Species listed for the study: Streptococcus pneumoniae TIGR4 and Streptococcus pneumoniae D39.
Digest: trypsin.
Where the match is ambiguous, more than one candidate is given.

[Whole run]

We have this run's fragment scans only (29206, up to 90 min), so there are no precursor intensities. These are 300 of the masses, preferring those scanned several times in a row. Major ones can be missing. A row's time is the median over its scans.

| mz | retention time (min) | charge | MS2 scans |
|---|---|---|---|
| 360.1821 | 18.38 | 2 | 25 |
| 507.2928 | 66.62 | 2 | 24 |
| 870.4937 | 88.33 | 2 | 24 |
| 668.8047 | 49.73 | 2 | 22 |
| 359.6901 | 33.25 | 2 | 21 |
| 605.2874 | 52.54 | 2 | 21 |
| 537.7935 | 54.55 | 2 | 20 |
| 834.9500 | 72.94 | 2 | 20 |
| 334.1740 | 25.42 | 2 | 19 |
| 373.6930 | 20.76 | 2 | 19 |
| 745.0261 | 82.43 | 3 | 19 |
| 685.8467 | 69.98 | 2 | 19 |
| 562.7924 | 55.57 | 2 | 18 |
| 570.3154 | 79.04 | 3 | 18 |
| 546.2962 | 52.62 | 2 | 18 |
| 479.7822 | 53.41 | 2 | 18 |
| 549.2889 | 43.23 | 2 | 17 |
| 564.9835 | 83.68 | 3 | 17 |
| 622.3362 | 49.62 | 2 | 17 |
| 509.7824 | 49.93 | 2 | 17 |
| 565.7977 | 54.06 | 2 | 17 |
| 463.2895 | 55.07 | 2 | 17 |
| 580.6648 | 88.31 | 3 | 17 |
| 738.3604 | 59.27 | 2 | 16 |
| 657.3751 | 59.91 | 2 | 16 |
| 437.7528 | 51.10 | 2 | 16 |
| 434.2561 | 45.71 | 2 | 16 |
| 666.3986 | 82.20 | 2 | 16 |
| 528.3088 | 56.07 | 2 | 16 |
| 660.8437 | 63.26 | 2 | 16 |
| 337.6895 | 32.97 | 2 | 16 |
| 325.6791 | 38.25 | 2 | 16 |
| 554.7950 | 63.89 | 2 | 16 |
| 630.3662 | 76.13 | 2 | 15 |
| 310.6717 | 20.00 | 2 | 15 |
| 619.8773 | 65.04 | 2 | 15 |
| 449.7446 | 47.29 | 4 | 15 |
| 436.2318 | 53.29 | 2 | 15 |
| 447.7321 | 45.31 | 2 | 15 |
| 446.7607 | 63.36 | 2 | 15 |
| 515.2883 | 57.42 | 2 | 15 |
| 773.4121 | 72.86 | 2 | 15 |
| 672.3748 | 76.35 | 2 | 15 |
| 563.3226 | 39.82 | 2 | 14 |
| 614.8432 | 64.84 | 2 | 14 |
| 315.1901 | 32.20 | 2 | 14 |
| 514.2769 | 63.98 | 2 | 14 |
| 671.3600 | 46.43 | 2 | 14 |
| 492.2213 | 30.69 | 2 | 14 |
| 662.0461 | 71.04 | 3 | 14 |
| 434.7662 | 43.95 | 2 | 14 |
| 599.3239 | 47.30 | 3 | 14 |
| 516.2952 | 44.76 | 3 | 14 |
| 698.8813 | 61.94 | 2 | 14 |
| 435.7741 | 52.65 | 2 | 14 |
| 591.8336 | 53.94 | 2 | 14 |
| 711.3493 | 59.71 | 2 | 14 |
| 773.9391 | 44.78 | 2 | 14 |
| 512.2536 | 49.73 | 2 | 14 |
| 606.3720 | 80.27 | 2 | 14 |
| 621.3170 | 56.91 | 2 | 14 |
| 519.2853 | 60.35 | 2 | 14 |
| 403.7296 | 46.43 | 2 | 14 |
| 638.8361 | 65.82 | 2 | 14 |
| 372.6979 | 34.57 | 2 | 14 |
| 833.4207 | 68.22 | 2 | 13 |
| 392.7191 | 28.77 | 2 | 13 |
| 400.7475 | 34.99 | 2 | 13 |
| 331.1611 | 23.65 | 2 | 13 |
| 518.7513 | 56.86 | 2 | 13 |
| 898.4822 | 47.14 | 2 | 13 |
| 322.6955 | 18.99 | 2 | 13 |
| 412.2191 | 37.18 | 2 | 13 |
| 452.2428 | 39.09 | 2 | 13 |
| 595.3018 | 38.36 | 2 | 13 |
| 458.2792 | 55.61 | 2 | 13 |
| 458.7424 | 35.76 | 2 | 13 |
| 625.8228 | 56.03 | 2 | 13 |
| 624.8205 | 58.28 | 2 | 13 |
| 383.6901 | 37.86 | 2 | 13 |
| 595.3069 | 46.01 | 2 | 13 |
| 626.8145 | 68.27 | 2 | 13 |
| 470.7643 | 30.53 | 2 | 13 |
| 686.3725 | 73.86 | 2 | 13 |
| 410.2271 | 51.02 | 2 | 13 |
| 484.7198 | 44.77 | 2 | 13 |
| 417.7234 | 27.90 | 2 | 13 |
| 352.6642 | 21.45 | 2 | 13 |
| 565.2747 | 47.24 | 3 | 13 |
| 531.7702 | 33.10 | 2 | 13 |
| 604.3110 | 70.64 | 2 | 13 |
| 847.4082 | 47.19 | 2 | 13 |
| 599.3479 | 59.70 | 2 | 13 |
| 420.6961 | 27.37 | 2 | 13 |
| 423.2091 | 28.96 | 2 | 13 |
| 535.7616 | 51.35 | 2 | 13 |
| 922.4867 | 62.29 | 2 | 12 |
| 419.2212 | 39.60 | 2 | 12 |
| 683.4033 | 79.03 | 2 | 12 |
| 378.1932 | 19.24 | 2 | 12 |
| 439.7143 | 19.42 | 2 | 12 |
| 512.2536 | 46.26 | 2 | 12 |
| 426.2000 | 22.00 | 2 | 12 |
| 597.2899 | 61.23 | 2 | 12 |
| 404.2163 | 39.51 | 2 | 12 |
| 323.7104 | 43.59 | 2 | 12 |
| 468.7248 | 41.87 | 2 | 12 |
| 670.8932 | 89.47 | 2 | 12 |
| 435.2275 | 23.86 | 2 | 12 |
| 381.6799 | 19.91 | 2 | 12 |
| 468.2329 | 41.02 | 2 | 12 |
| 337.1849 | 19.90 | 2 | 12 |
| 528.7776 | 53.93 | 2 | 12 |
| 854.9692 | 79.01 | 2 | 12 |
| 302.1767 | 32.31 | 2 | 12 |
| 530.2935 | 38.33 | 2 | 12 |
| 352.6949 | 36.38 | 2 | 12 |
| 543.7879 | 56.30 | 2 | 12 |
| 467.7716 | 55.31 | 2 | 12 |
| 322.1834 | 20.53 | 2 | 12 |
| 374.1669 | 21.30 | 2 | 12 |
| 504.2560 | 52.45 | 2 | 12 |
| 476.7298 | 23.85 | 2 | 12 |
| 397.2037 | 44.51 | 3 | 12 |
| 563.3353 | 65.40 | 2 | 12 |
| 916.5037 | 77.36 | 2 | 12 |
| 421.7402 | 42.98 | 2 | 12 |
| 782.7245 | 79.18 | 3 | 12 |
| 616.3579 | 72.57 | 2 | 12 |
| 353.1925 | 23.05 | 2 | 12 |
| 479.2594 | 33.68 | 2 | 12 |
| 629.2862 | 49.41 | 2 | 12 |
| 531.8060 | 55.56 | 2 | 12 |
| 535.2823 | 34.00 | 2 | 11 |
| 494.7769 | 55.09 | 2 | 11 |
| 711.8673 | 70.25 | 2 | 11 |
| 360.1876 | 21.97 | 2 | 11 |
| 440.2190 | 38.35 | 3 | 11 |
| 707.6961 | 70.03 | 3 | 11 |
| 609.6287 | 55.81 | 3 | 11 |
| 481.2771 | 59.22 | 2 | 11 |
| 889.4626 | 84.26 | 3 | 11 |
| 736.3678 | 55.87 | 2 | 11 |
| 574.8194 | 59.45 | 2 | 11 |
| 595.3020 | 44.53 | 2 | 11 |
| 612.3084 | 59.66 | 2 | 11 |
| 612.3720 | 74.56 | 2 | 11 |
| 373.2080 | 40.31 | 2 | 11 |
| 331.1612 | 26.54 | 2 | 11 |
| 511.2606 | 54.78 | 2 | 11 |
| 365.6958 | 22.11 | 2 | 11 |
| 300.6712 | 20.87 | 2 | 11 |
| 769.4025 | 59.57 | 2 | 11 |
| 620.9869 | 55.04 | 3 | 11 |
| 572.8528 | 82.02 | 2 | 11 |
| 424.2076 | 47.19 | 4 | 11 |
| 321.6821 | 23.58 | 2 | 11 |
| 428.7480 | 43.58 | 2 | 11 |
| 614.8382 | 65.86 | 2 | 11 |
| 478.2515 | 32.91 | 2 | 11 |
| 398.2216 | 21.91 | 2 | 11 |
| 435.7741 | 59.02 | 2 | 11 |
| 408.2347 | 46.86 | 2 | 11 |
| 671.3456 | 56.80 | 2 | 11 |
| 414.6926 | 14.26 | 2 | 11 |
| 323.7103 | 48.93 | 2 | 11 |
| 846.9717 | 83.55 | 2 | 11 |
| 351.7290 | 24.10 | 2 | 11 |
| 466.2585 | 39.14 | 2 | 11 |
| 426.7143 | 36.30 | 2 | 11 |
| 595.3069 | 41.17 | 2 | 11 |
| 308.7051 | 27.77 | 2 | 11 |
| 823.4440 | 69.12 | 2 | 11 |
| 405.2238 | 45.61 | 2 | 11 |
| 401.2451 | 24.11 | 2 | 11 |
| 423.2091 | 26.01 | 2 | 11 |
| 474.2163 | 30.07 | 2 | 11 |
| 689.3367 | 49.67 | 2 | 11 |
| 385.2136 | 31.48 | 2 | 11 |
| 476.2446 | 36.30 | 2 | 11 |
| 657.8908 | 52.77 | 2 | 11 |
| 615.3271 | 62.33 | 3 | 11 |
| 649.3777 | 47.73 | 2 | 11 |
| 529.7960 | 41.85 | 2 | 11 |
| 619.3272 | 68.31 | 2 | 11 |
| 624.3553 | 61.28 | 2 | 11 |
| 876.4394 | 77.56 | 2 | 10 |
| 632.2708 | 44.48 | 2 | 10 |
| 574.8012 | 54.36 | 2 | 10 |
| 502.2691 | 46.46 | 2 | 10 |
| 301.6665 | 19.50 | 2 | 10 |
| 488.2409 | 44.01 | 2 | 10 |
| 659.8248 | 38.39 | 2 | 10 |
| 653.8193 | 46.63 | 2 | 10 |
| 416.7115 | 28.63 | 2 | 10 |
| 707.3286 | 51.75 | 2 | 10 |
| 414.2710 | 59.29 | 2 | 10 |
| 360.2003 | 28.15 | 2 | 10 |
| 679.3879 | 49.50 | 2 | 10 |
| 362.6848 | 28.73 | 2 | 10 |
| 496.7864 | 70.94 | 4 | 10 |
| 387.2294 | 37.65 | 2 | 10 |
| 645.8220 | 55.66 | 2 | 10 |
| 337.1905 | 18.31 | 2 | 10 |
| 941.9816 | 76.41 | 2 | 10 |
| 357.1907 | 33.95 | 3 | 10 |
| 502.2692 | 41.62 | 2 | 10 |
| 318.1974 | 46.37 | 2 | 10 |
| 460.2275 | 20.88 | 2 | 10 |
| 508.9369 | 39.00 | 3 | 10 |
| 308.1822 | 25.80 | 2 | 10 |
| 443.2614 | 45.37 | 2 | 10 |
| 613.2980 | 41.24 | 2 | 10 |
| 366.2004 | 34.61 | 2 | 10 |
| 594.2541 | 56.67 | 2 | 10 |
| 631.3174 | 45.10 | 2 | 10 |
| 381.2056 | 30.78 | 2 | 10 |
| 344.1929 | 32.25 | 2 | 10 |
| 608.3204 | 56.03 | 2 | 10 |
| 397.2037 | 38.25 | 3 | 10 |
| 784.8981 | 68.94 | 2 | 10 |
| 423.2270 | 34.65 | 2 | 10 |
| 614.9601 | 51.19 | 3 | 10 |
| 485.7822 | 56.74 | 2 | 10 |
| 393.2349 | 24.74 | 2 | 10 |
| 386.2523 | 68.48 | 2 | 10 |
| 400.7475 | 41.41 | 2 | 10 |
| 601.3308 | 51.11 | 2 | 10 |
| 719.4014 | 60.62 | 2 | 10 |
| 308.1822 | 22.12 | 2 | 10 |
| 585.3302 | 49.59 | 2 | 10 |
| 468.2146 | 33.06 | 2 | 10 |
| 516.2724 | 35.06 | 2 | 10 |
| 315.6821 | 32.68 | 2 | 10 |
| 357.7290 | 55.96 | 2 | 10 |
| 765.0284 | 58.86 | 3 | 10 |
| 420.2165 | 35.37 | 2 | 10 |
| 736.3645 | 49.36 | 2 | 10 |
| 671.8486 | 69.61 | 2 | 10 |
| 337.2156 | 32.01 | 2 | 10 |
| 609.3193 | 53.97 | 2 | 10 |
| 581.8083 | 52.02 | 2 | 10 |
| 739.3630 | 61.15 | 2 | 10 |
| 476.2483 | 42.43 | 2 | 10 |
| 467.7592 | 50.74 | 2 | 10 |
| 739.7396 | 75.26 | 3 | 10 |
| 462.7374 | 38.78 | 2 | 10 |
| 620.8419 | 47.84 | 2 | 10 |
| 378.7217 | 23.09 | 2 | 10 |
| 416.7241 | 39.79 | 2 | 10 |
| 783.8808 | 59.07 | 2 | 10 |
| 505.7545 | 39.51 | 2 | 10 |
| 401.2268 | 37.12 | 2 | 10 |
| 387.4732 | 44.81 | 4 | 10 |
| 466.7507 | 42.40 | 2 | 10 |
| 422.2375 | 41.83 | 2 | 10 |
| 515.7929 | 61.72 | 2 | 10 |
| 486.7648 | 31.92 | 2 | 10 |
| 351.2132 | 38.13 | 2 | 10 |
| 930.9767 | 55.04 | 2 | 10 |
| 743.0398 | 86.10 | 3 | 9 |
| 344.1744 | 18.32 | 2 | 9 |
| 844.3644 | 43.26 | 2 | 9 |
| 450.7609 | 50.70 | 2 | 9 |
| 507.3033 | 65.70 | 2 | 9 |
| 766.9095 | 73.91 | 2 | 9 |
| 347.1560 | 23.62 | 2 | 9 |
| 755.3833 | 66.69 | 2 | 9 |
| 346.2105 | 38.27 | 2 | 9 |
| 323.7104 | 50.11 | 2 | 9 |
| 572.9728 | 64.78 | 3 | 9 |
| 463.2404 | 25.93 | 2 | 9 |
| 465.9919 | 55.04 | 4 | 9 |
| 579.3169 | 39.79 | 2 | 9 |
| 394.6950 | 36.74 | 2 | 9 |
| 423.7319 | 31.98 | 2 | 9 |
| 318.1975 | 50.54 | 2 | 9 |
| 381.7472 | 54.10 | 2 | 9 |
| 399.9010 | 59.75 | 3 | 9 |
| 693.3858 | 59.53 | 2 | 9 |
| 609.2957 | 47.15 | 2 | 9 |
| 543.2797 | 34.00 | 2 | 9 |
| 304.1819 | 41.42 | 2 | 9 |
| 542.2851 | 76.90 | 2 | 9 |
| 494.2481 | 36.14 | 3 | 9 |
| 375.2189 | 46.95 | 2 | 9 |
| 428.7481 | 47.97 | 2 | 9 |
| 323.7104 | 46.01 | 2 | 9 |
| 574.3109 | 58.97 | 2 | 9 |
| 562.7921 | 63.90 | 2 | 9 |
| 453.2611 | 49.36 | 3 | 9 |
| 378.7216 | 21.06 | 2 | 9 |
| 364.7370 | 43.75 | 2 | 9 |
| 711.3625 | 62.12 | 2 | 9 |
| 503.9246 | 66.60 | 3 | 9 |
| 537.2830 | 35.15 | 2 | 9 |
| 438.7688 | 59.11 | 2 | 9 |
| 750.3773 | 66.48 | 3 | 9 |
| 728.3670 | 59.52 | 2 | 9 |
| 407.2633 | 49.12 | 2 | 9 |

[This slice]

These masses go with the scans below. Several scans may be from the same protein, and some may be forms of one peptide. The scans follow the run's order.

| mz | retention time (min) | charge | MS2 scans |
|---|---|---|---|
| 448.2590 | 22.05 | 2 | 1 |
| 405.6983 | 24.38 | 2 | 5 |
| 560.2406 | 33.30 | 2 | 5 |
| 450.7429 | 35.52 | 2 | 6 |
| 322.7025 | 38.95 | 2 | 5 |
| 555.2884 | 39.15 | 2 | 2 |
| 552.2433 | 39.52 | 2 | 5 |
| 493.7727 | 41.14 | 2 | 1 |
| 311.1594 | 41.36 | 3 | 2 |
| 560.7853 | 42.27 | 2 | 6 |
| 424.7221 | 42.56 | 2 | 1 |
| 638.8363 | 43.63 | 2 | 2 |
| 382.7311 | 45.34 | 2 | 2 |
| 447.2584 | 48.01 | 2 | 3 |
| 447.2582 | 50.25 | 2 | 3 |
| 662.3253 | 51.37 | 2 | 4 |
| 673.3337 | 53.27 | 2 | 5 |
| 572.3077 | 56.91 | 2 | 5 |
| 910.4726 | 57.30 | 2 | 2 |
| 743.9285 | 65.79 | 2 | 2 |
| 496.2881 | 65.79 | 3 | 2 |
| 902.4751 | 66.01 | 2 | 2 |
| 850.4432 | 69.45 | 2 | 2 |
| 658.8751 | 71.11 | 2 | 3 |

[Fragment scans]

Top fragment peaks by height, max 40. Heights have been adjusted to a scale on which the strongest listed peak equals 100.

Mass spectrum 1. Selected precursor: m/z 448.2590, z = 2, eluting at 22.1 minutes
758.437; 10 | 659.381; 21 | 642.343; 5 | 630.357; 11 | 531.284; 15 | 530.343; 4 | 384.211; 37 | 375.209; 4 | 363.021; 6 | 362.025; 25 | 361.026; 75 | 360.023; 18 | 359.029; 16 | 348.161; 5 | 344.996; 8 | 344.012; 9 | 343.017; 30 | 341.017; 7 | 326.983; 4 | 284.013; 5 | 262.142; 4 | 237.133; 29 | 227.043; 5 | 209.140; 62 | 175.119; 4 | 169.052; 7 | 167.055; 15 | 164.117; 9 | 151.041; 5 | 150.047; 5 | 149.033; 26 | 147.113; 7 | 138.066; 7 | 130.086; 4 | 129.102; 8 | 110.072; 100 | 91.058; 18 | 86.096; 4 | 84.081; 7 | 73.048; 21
Best hit: HVENIRK, probability 0.98
Source protein: Formate--tetrahydrofolate ligase (fhs, Q97QI2)
Labelled peaks:
84.08  immonium K-NH3
86.10  immonium L/I
110.07  immonium H
129.10  y1-H2O
130.09  y1-NH3
147.11  y1
209.14  a2
237.13  b2
348.16  b3-H2O
375.21  b6++
530.34  y4
659.38  y5
758.44  y6

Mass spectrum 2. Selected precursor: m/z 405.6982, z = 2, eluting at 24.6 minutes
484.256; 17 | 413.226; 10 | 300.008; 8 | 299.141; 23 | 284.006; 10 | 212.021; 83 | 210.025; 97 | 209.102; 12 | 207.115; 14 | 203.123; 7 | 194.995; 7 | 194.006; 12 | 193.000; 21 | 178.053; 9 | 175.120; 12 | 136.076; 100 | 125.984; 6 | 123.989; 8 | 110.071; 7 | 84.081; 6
Best hit: no confident match

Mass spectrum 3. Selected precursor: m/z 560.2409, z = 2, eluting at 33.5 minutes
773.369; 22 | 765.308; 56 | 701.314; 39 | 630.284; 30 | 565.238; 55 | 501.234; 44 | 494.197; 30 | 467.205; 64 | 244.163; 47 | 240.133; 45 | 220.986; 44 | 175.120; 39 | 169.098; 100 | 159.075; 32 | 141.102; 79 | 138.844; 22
Best hit: GEPAAEAGM(ox)DR, probability 0.99
Source protein: Uridylate kinase (pyrH, Q04KY1)
Labelled peaks:
159.08  a2
175.12  y1
240.13  PAA internal
467.21  y9++
494.20  y4
501.23  y5-CH4SO
565.24  y5
701.31  y7-CH4SO
765.31  y7

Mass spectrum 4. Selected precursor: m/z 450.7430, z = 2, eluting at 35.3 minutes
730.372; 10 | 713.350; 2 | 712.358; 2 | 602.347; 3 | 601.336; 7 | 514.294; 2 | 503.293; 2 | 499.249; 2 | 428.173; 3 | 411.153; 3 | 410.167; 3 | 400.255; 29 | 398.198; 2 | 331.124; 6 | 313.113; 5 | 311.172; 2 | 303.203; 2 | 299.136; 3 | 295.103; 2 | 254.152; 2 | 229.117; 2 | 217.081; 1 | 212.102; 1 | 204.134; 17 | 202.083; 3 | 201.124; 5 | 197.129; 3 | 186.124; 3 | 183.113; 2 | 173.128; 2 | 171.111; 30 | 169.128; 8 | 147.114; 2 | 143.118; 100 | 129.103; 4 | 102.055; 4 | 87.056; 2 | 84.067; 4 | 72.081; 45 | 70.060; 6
Best hit: AVESNPVGK, probability 0.99
Source protein: Formate--tetrahydrofolate ligase (fhs, Q97QI2)
Labelled peaks:
72.08  immonium V
87.06  immonium N
102.06  immonium E
129.10  y1-H2O
143.12  a2
147.11  y1
171.11  b2
186.12  y2-H2O
197.13  PV internal
201.12  VE-CO internal
202.08  SN internal
204.13  y2
212.10  NP internal
217.08  ES internal
229.12  VE internal
254.15  PVG internal
299.14  SNP internal
303.20  y3
311.17  NPV internal
313.11  ESN-H2O internal
331.12  ESN internal
400.26  y4
514.29  y5
601.34  y6
712.36  y7-H2O
713.35  y7-NH3
730.37  y7

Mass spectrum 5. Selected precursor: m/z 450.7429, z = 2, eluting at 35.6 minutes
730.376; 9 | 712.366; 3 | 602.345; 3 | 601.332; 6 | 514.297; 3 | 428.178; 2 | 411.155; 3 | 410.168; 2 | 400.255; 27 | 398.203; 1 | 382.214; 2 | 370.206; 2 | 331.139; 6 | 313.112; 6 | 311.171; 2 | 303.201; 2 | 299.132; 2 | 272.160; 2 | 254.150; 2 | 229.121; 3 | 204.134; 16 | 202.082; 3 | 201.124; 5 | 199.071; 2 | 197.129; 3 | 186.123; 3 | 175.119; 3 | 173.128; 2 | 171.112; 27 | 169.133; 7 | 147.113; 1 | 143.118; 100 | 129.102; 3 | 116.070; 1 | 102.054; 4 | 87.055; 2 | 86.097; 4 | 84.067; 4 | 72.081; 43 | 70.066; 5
The same precursor as scan 4 and at about the same time. Recurring here: that scan's b2, y1, y2, y3, y4, y5, y6 and y7.
Best hit: AVESNPVGK, probability 0.99
Source protein: Formate--tetrahydrofolate ligase (fhs, Q97QI2)
Labelled peaks:
70.07  immonium P
72.08  immonium V
87.06  immonium N
102.05  immonium E
129.10  y1-H2O
143.12  a2
147.11  y1
169.13  PV-CO internal
171.11  b2
186.12  y2-H2O
197.13  PV internal
202.08  SN internal
204.13  y2
254.15  PVG internal
272.16  a3
299.13  SNP internal
303.20  y3
311.17  NPV internal
398.20  SNPV internal
400.26  y4
428.18  ESNP internal
514.30  y5
601.33  y6
712.37  y7-H2O
730.38  y7

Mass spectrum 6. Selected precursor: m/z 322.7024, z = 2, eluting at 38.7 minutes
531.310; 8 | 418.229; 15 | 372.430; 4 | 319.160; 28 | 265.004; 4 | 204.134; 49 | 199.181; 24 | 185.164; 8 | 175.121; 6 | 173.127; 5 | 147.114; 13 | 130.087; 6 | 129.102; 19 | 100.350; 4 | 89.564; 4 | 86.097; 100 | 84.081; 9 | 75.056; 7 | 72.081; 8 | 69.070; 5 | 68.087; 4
Best hit: unknown

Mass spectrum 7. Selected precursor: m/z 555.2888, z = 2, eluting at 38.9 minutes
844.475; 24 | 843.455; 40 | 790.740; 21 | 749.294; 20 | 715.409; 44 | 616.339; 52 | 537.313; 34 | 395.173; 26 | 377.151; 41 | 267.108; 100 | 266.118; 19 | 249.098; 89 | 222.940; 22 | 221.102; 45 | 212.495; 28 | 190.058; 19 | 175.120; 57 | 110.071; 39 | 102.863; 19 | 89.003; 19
Best hit: EHQVQEALR, probability 0.99
Source protein: TPR domain protein (SPD_1331, A0A0H2ZNR7)
Labelled peaks:
110.07  immonium H
175.12  y1
249.10  b2-H2O
267.11  b2
377.15  b3-H2O
395.17  b3
616.34  y5
715.41  y6
843.46  y7

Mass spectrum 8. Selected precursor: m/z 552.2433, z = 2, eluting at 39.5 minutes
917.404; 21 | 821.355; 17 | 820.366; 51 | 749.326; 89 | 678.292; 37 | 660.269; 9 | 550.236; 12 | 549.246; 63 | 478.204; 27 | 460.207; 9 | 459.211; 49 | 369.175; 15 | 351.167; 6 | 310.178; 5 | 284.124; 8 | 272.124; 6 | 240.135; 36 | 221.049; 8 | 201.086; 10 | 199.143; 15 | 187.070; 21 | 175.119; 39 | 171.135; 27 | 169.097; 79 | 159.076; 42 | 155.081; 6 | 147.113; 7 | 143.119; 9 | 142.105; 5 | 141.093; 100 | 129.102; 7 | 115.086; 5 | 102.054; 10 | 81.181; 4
Compared with scan 3, this peptide measures about 16.00 Da lighter. Shared peaks include scan 3's y1. Shifted by that mass, divided by the ion's charge: scan 3's y4 to 478.20, y5 to 549.25, y7 to 749.33, y9++ to 459.21.
Best hit: GEPAAEAGMDR, probability 0.99
Source protein: Uridylate kinase (pyrH, Q04KY1)
Labelled peaks:
102.05  immonium E
159.08  a2
169.10  PA internal
175.12  y1
187.07  b2
201.09  AE internal
240.14  PAA internal
272.12  AAE internal
284.12  b3
369.18  EPAA internal
459.21  y9++
478.20  y4
549.25  y5
660.27  y6-H2O
678.29  y6
749.33  y7
820.37  y8
917.40  y9

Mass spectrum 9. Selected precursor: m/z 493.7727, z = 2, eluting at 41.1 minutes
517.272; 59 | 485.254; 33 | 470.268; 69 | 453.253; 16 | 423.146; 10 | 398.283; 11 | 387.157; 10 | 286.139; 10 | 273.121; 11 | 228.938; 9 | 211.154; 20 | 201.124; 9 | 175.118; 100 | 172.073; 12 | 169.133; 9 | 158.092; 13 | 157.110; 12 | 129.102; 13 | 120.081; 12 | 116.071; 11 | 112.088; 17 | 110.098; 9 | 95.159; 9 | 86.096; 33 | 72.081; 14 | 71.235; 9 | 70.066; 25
Best hit: RVVDLNDR, probability 0.85
Source protein: Formate--tetrahydrofolate ligase (fhs, Q97QI2)
Labelled peaks:
72.08  immonium V
86.10  immonium L/I
112.09  immonium R-NH3
157.11  y1-H2O
158.09  y1-NH3
175.12  y1
273.12  y2-NH3
387.16  y3-NH3
453.25  b4-NH3
470.27  b4
485.25  precursor-NH3++
517.27  y4

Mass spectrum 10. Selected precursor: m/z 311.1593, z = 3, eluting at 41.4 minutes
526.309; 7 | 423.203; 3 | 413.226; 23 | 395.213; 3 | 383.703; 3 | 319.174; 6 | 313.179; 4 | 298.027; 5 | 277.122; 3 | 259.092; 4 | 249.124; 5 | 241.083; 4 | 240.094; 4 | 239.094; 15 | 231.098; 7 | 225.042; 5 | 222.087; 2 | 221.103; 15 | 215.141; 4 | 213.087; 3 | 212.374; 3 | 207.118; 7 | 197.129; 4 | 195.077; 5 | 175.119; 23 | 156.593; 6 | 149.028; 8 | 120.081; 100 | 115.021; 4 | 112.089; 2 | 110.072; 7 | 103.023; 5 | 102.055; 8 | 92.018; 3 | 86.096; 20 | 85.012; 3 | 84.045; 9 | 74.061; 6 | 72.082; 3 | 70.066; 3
Best hit: FEELTHR, probability 0.99
Source protein: Uridylate kinase (pyrH, Q04KY1)
Labelled peaks:
74.06  immonium T
84.05  immonium E-H2O
86.10  immonium L/I
102.06  immonium E
110.07  immonium H
112.09  immonium R-NH3
120.08  immonium F
156.59  y2++
175.12  y1
197.13  LT-H2O internal
207.12  y3++
215.14  LT internal
231.10  EE-CO internal
241.08  EE-H2O internal
249.12  a2
259.09  EE internal
277.12  b2
319.17  y5-H2O++
383.70  y6-H2O++
395.21  y3-H2O
413.23  y3
526.31  y4

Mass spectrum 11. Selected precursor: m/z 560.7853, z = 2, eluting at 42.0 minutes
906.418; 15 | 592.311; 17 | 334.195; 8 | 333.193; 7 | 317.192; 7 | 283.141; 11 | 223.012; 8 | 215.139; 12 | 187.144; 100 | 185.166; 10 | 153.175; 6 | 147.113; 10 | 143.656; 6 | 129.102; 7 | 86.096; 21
Best hit: TIAENPANYK, probability 0.90
Source protein: Formate--tetrahydrofolate ligase (fhs, Q97QI2)
Labelled peaks:
86.10  immonium L/I
129.10  y1-H2O
147.11  y1
187.14  a2
215.14  b2
283.14  NPA internal
592.31  y5
906.42  y8

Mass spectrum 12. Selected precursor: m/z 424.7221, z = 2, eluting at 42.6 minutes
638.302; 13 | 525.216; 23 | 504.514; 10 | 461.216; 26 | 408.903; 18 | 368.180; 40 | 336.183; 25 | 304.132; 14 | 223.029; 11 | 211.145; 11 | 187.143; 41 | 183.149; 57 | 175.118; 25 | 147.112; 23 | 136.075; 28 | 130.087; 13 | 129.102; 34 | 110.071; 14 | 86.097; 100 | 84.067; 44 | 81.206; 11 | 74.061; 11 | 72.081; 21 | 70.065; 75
Best hit: LPIC(cam)M(ox)AK, probability 0.85
Source protein: Formate--tetrahydrofolate ligase (fhs, Q97QI2)
Labelled peaks:
70.07  immonium P
86.10  immonium L/I
129.10  y1-H2O
130.09  y1-NH3
147.11  y1
183.15  a2
211.15  b2
336.18  y6-CH4SO++
368.18  y6++
461.22  y4-CH4SO
525.22  y4
638.30  y5

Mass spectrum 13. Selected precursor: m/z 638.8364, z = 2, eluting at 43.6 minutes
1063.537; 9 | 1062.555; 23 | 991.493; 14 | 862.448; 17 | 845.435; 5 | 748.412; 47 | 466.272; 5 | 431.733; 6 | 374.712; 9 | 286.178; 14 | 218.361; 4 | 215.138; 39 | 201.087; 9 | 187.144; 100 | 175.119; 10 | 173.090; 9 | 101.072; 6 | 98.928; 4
Best hit: TIAENPANYKR, probability 0.99
Source protein: Formate--tetrahydrofolate ligase (fhs, Q97QI2)
Labelled peaks:
173.09  AE-CO internal
175.12  y1
187.14  a2
201.09  AE internal
215.14  b2
286.18  b3
374.71  y6++
431.73  y7++
466.27  y3
748.41  y6
845.44  y7-NH3
862.45  y7
991.49  y8

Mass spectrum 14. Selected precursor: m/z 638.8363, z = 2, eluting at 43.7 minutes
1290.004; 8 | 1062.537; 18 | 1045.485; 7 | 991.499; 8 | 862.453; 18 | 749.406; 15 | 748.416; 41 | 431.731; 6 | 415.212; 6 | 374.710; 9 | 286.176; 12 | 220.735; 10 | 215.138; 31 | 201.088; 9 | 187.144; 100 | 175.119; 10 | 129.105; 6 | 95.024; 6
Same precursor as scan 13 and at about the same time. The peaks in common include scan 13's b2, b3, y1, y6, y6++, y7, y7++ and y8.
Best hit: TIAENPANYKR, probability 0.99
Source protein: Formate--tetrahydrofolate ligase (fhs, Q97QI2)
Labelled peaks:
175.12  y1
187.14  a2
201.09  AE internal
215.14  b2
286.18  b3
374.71  y6++
415.21  b4
431.73  y7++
748.42  y6
862.45  y7
991.50  y8
1062.54  y9

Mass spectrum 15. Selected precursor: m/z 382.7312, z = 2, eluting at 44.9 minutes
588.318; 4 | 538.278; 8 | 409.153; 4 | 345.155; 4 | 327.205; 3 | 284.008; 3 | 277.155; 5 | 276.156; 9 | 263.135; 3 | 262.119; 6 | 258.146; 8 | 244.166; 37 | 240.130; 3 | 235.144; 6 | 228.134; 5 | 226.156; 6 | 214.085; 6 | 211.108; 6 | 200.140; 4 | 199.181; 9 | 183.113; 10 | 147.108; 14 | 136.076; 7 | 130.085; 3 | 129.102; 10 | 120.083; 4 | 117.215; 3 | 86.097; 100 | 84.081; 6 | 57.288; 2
Best hit: no confident match

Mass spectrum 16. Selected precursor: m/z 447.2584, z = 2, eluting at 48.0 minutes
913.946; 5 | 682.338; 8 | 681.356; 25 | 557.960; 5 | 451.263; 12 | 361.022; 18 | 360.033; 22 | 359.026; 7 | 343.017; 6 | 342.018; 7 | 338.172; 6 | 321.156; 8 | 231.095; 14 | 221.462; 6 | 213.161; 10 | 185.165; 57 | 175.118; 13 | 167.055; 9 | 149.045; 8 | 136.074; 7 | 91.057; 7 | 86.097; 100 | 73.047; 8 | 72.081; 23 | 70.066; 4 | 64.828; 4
Best hit: IVTEIYR, probability 0.80
Source protein: Formate--tetrahydrofolate ligase (fhs, Q97QI2), if the peptide is right
Labelled peaks:
72.08  immonium V
86.10  immonium L/I
136.07  immonium Y
175.12  y1
185.17  a2
213.16  b2
231.10  TE internal
321.16  y2-NH3
451.26  y3
681.36  y5

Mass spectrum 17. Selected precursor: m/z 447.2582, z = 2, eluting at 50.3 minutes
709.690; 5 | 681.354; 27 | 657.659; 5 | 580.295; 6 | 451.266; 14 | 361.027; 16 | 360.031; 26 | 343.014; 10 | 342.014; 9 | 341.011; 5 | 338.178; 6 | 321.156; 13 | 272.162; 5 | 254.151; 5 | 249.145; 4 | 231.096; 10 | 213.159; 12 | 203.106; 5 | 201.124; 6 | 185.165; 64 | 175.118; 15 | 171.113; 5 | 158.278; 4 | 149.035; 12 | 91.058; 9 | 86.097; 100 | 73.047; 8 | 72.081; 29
Best hit: IVTEIYR, probability 0.99
Source protein: Formate--tetrahydrofolate ligase (fhs, Q97QI2)
Labelled peaks:
72.08  immonium V
86.10  immonium L/I
175.12  y1
185.17  a2
201.12  VT internal
213.16  b2
231.10  TE internal
321.16  y2-NH3
338.18  y2
451.27  y3
681.35  y5

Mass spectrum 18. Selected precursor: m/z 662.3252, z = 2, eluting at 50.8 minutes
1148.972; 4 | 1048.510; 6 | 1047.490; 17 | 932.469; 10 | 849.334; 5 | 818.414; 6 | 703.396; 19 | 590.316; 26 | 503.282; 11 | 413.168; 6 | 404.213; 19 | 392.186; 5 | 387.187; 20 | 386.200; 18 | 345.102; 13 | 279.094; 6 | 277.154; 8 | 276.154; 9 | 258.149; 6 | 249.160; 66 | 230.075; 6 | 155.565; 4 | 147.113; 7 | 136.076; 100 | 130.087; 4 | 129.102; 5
Best hit: LYDNDLSVQEK, probability 0.99
Source protein: Formate--tetrahydrofolate ligase (fhs, Q97QI2)
Labelled peaks:
129.10  y1-H2O
130.09  y1-NH3
136.08  immonium Y
147.11  y1
230.08  DN internal
249.16  a2
258.15  y2-H2O
276.15  y2
277.15  b2
345.10  DND internal
386.20  y3-H2O
387.19  y3-NH3
392.19  b3
404.21  y3
503.28  y4
590.32  y5
703.40  y6
818.41  y7
932.47  y8
1047.49  y9
1048.51  b9

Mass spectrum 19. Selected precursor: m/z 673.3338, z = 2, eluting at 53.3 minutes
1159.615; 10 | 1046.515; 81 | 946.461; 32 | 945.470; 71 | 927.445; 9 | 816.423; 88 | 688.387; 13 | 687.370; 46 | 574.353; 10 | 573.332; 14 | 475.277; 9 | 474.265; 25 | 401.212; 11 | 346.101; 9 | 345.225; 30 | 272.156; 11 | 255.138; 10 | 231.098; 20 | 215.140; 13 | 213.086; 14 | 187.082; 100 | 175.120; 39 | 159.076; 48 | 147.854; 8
Best hit: DALTEENVEAVR, probability 0.99
Source protein: Formate--tetrahydrofolate ligase (fhs, Q97QI2)
Labelled peaks:
159.08  a2
175.12  y1
213.09  TE-H2O internal
215.14  LT internal
231.10  TE internal
272.16  a3
345.23  y3
474.27  y4
573.33  y5
687.37  y6
816.42  y7
927.45  y8-H2O
945.47  y8
1046.52  y9
1159.62  y10

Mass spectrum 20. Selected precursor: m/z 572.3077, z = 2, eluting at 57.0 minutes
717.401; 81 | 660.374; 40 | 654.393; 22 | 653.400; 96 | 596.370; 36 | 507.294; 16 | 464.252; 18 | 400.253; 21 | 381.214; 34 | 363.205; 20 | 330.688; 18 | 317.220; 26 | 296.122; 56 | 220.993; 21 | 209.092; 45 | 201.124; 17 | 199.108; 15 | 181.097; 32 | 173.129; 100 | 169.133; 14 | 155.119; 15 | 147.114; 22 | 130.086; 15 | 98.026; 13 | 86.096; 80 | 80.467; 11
Best hit: EPSLGPVM(ox)GIK, probability 0.99
Source protein: Formate--tetrahydrofolate ligase (fhs, Q97QI2)
Labelled peaks:
86.10  immonium L/I
130.09  y1-NH3
147.11  y1
173.13  SL-CO internal
199.11  a2
201.12  SL internal
209.09  b2-H2O
296.12  b3-H2O
317.22  y3
330.69  y6++
400.25  y4-CH4SO
464.25  y4
653.40  y7-CH4SO
660.37  y6
717.40  y7

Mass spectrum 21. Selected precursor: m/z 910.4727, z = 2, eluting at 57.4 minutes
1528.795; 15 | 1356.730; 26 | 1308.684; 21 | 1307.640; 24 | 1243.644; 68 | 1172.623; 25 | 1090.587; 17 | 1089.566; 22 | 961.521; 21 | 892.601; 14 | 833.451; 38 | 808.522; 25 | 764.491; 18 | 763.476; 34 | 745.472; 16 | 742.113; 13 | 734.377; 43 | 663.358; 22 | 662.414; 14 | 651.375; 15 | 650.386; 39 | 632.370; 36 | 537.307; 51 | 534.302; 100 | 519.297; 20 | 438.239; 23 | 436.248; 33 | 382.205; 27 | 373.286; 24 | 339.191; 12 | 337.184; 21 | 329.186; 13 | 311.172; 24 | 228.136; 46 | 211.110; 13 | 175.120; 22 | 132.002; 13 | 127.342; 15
Best hit: VQTAIAM(ox)QQVAEPYVR, probability 0.99
Source protein: Uridylate kinase (pyrH, Q04KY1)
Labelled peaks:
175.12  y1
211.11  b2-NH3
228.14  b2
311.17  b3-H2O
329.19  b3
382.21  b4-H2O
534.30  y4
663.36  y5
734.38  y6
833.45  y7
961.52  y8
1089.57  y9
1243.64  y11-CH4SO
1307.64  y11
1356.73  y12-CH4SO

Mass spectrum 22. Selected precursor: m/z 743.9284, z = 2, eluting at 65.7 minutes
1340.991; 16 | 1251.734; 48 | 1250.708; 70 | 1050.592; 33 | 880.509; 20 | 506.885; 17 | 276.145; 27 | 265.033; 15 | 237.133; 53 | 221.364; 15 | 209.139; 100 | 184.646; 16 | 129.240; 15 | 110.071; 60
Best hit: HVTVGLGGPLNGIPR, probability 0.60
Source protein: Formate--tetrahydrofolate ligase (fhs, Q97QI2), if the peptide is right
Labelled peaks:
110.07  immonium H
209.14  a2
237.13  b2
880.51  y9
1050.59  y11
1250.71  y13

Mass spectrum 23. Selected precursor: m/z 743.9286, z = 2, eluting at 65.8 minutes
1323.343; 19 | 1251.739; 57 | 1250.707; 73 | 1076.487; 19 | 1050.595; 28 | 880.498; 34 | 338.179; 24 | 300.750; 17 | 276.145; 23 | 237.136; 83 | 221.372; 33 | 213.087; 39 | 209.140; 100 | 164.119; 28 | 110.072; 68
Best hit: HVTVGLGGPLNGIPR, probability 0.90
Source protein: Formate--tetrahydrofolate ligase (fhs, Q97QI2)
Labelled peaks:
110.07  immonium H
209.14  a2
237.14  b2
338.18  b3
880.50  y9
1050.60  y11
1250.71  y13

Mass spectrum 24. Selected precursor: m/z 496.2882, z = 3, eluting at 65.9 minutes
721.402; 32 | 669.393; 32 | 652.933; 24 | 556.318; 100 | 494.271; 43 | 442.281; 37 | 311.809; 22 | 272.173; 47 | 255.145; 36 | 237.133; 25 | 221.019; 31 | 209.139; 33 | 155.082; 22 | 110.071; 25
Best hit: HVTVGLGGPLNGIPR, probability 0.99
Source protein: Formate--tetrahydrofolate ligase (fhs, Q97QI2)
Labelled peaks:
110.07  immonium H
155.08  GP internal
209.14  a2
237.13  b2
255.15  y2-NH3
272.17  y2
442.28  y4
494.27  b5
556.32  y5
669.39  y6
721.40  b8

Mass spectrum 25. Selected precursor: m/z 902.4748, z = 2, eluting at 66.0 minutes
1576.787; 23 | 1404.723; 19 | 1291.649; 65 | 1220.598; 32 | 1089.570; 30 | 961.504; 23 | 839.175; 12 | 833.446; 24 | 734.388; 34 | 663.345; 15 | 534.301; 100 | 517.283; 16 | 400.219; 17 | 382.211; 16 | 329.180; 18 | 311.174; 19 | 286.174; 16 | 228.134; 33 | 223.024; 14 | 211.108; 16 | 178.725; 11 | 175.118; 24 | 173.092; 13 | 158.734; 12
Relative to scan 21, this peptide measures about 16.00 Da lighter. Recurring here: scan 21's b3, y1, y4, y5, y6, y7, y8 and y9. Shifted by that mass: scan 21's y11 to 1291.65.
Best hit: VQTAIAMQQVAEPYVR, probability 0.99
Source protein: Uridylate kinase (pyrH, Q04KY1)
Labelled peaks:
173.09  TA internal
175.12  y1
211.11  b2-NH3
228.13  b2
286.17  TAI internal
311.17  b3-H2O
329.18  b3
382.21  b4-H2O
400.22  b4
517.28  y4-NH3
534.30  y4
663.35  y5
734.39  y6
833.45  y7
961.50  y8
1089.57  y9
1220.60  y10
1291.65  y11
1404.72  y12
1576.79  y14

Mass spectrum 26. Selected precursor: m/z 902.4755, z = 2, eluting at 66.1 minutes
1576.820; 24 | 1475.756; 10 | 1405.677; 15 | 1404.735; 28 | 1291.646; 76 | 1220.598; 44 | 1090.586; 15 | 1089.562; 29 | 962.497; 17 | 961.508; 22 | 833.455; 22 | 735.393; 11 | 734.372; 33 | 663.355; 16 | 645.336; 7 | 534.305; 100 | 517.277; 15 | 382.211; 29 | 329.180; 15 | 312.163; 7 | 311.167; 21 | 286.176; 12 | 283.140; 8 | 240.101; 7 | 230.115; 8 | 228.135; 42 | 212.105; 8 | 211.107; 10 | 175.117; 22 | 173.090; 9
Same precursor as scan 25 and at about the same time. Shared peaks include scan 25's y6, y7, y8, y9, y10, y11, y12 and y14.
Best hit: VQTAIAMQQVAEPYVR, probability 0.99
Source protein: Uridylate kinase (pyrH, Q04KY1)
Labelled peaks:
173.09  TA internal
175.12  y1
211.11  b2-NH3
212.11  QT-H2O internal
228.14  b2
230.12  QT internal
286.18  TAI internal
311.17  b3-H2O
329.18  b3
382.21  b4-H2O
517.28  y4-NH3
534.31  y4
645.34  y5-H2O
663.36  y5
734.37  y6
833.46  y7
961.51  y8
1089.56  y9
1220.60  y10
1291.65  y11
1404.74  y12
1475.76  y13
1576.82  y14

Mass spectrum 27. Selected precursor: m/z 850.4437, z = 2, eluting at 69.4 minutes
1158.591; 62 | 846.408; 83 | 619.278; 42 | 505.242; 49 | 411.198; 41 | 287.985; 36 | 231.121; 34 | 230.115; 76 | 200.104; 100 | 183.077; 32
Best hit: AQTQIAQIVQNGWDK, probability 0.90
Source protein: Formate--tetrahydrofolate ligase (fhs, Q97QI2)
Labelled peaks:
183.08  b2-NH3
200.10  b2
230.12  QT internal
411.20  b4-H2O
505.24  y4
619.28  y5
846.41  y7
1158.59  y10

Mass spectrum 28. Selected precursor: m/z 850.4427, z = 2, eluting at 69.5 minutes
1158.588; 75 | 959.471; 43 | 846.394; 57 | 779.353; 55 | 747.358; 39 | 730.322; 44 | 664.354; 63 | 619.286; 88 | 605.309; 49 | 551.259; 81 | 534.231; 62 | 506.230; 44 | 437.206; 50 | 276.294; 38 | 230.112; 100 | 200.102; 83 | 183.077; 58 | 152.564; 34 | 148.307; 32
Same precursor as scan 27 and at about the same time. Recurring here: scan 27's b2, y5, y7 and y10.
Best hit: AQTQIAQIVQNGWDK, probability 0.90
Source protein: Formate--tetrahydrofolate ligase (fhs, Q97QI2)
Labelled peaks:
183.08  b2-NH3
200.10  b2
619.29  y5
730.32  y6-NH3
846.39  y7
1158.59  y10

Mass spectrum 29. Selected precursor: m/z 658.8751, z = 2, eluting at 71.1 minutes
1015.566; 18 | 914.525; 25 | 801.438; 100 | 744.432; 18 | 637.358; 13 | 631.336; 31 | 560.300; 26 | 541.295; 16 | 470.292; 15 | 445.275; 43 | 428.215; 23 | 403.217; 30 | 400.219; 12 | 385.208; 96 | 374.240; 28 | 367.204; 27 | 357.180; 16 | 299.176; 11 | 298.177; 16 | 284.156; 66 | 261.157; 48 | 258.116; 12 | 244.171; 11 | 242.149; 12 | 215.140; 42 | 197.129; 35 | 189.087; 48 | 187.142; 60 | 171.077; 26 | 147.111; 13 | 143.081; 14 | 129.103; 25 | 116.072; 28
Best hit: STLTIGLADALNK, probability 0.50; STITIGLADALNK, probability 0.50
Leucine and isoleucine cannot be told apart here.
Source protein: Formate--tetrahydrofolate ligase (fhs, Q97QI2)
Labelled peaks (first sequence):
129.10  y1-H2O
147.11  y1
171.08  b2-H2O
187.14  TL-CO internal
189.09  b2
197.13  TL-H2O internal
215.14  TL internal
242.15  GLA internal
261.16  y2
284.16  b3-H2O
374.24  y3
385.21  b4-H2O
403.22  b4
445.28  y4
560.30  y5
631.34  y6
744.43  y7
801.44  y8
914.53  y9
1015.57  y10

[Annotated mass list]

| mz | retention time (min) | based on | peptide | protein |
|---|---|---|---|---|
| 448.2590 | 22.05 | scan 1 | HVENIRK | fhs |
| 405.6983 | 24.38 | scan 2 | unlabelled | - |
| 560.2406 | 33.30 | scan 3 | GEPAAEAGM(ox)DR | pyrH |
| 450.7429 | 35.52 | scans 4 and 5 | AVESNPVGK | fhs |
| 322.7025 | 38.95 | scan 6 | unlabelled | - |
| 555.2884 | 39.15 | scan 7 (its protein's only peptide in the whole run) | EHQVQEALR | TPR domain protein (A0A0H2ZNR7) (rests on one peptide) |
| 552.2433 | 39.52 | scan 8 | GEPAAEAGMDR | pyrH |
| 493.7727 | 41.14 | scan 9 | RVVDLNDR | fhs |
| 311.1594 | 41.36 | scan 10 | FEELTHR | pyrH |
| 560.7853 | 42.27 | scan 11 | TIAENPANYK | fhs |
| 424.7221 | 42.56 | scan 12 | LPIC(cam)M(ox)AK | fhs |
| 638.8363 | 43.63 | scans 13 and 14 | TIAENPANYKR | fhs |
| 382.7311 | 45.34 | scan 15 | unlabelled | - |
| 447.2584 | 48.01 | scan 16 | IVTEIYR (uncertain) | fhs, if the peptide is right |
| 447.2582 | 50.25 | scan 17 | IVTEIYR | fhs |
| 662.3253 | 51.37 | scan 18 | LYDNDLSVQEK | fhs |
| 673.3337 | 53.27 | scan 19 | DALTEENVEAVR | fhs |
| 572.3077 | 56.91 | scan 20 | EPSLGPVM(ox)GIK | fhs |
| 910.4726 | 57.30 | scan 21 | VQTAIAM(ox)QQVAEPYVR | pyrH |
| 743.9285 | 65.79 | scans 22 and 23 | HVTVGLGGPLNGIPR | fhs |
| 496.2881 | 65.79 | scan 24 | HVTVGLGGPLNGIPR | fhs |
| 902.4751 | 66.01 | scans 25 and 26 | VQTAIAMQQVAEPYVR | pyrH |
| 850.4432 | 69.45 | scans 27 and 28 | AQTQIAQIVQNGWDK | fhs |
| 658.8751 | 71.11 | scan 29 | STLTIGLADALNK (I or L uncertain) | fhs |

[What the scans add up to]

- Scans 1, 4, 5, 9, 11, 12, 13, 14, 17, 18, 19, 20, 23, 24, 27, 28 and 29: 13 peptides of Formate--tetrahydrofolate ligase (fhs, Q97QI2). These scans cover residues 47-55, 72-84, 95-105, 165-172, 176-190, 343-354, 363-369, 426-447, 451-457 and 467-488 of its 556 residues. Scans 16 and 22 may belong here too.
- Scans 3, 8, 10, 21, 25 and 26: 3 peptides of Uridylate kinase (pyrH, Q04KY1). These scans cover residues 60-70, 101-116 and 182-188 of its 245 residues.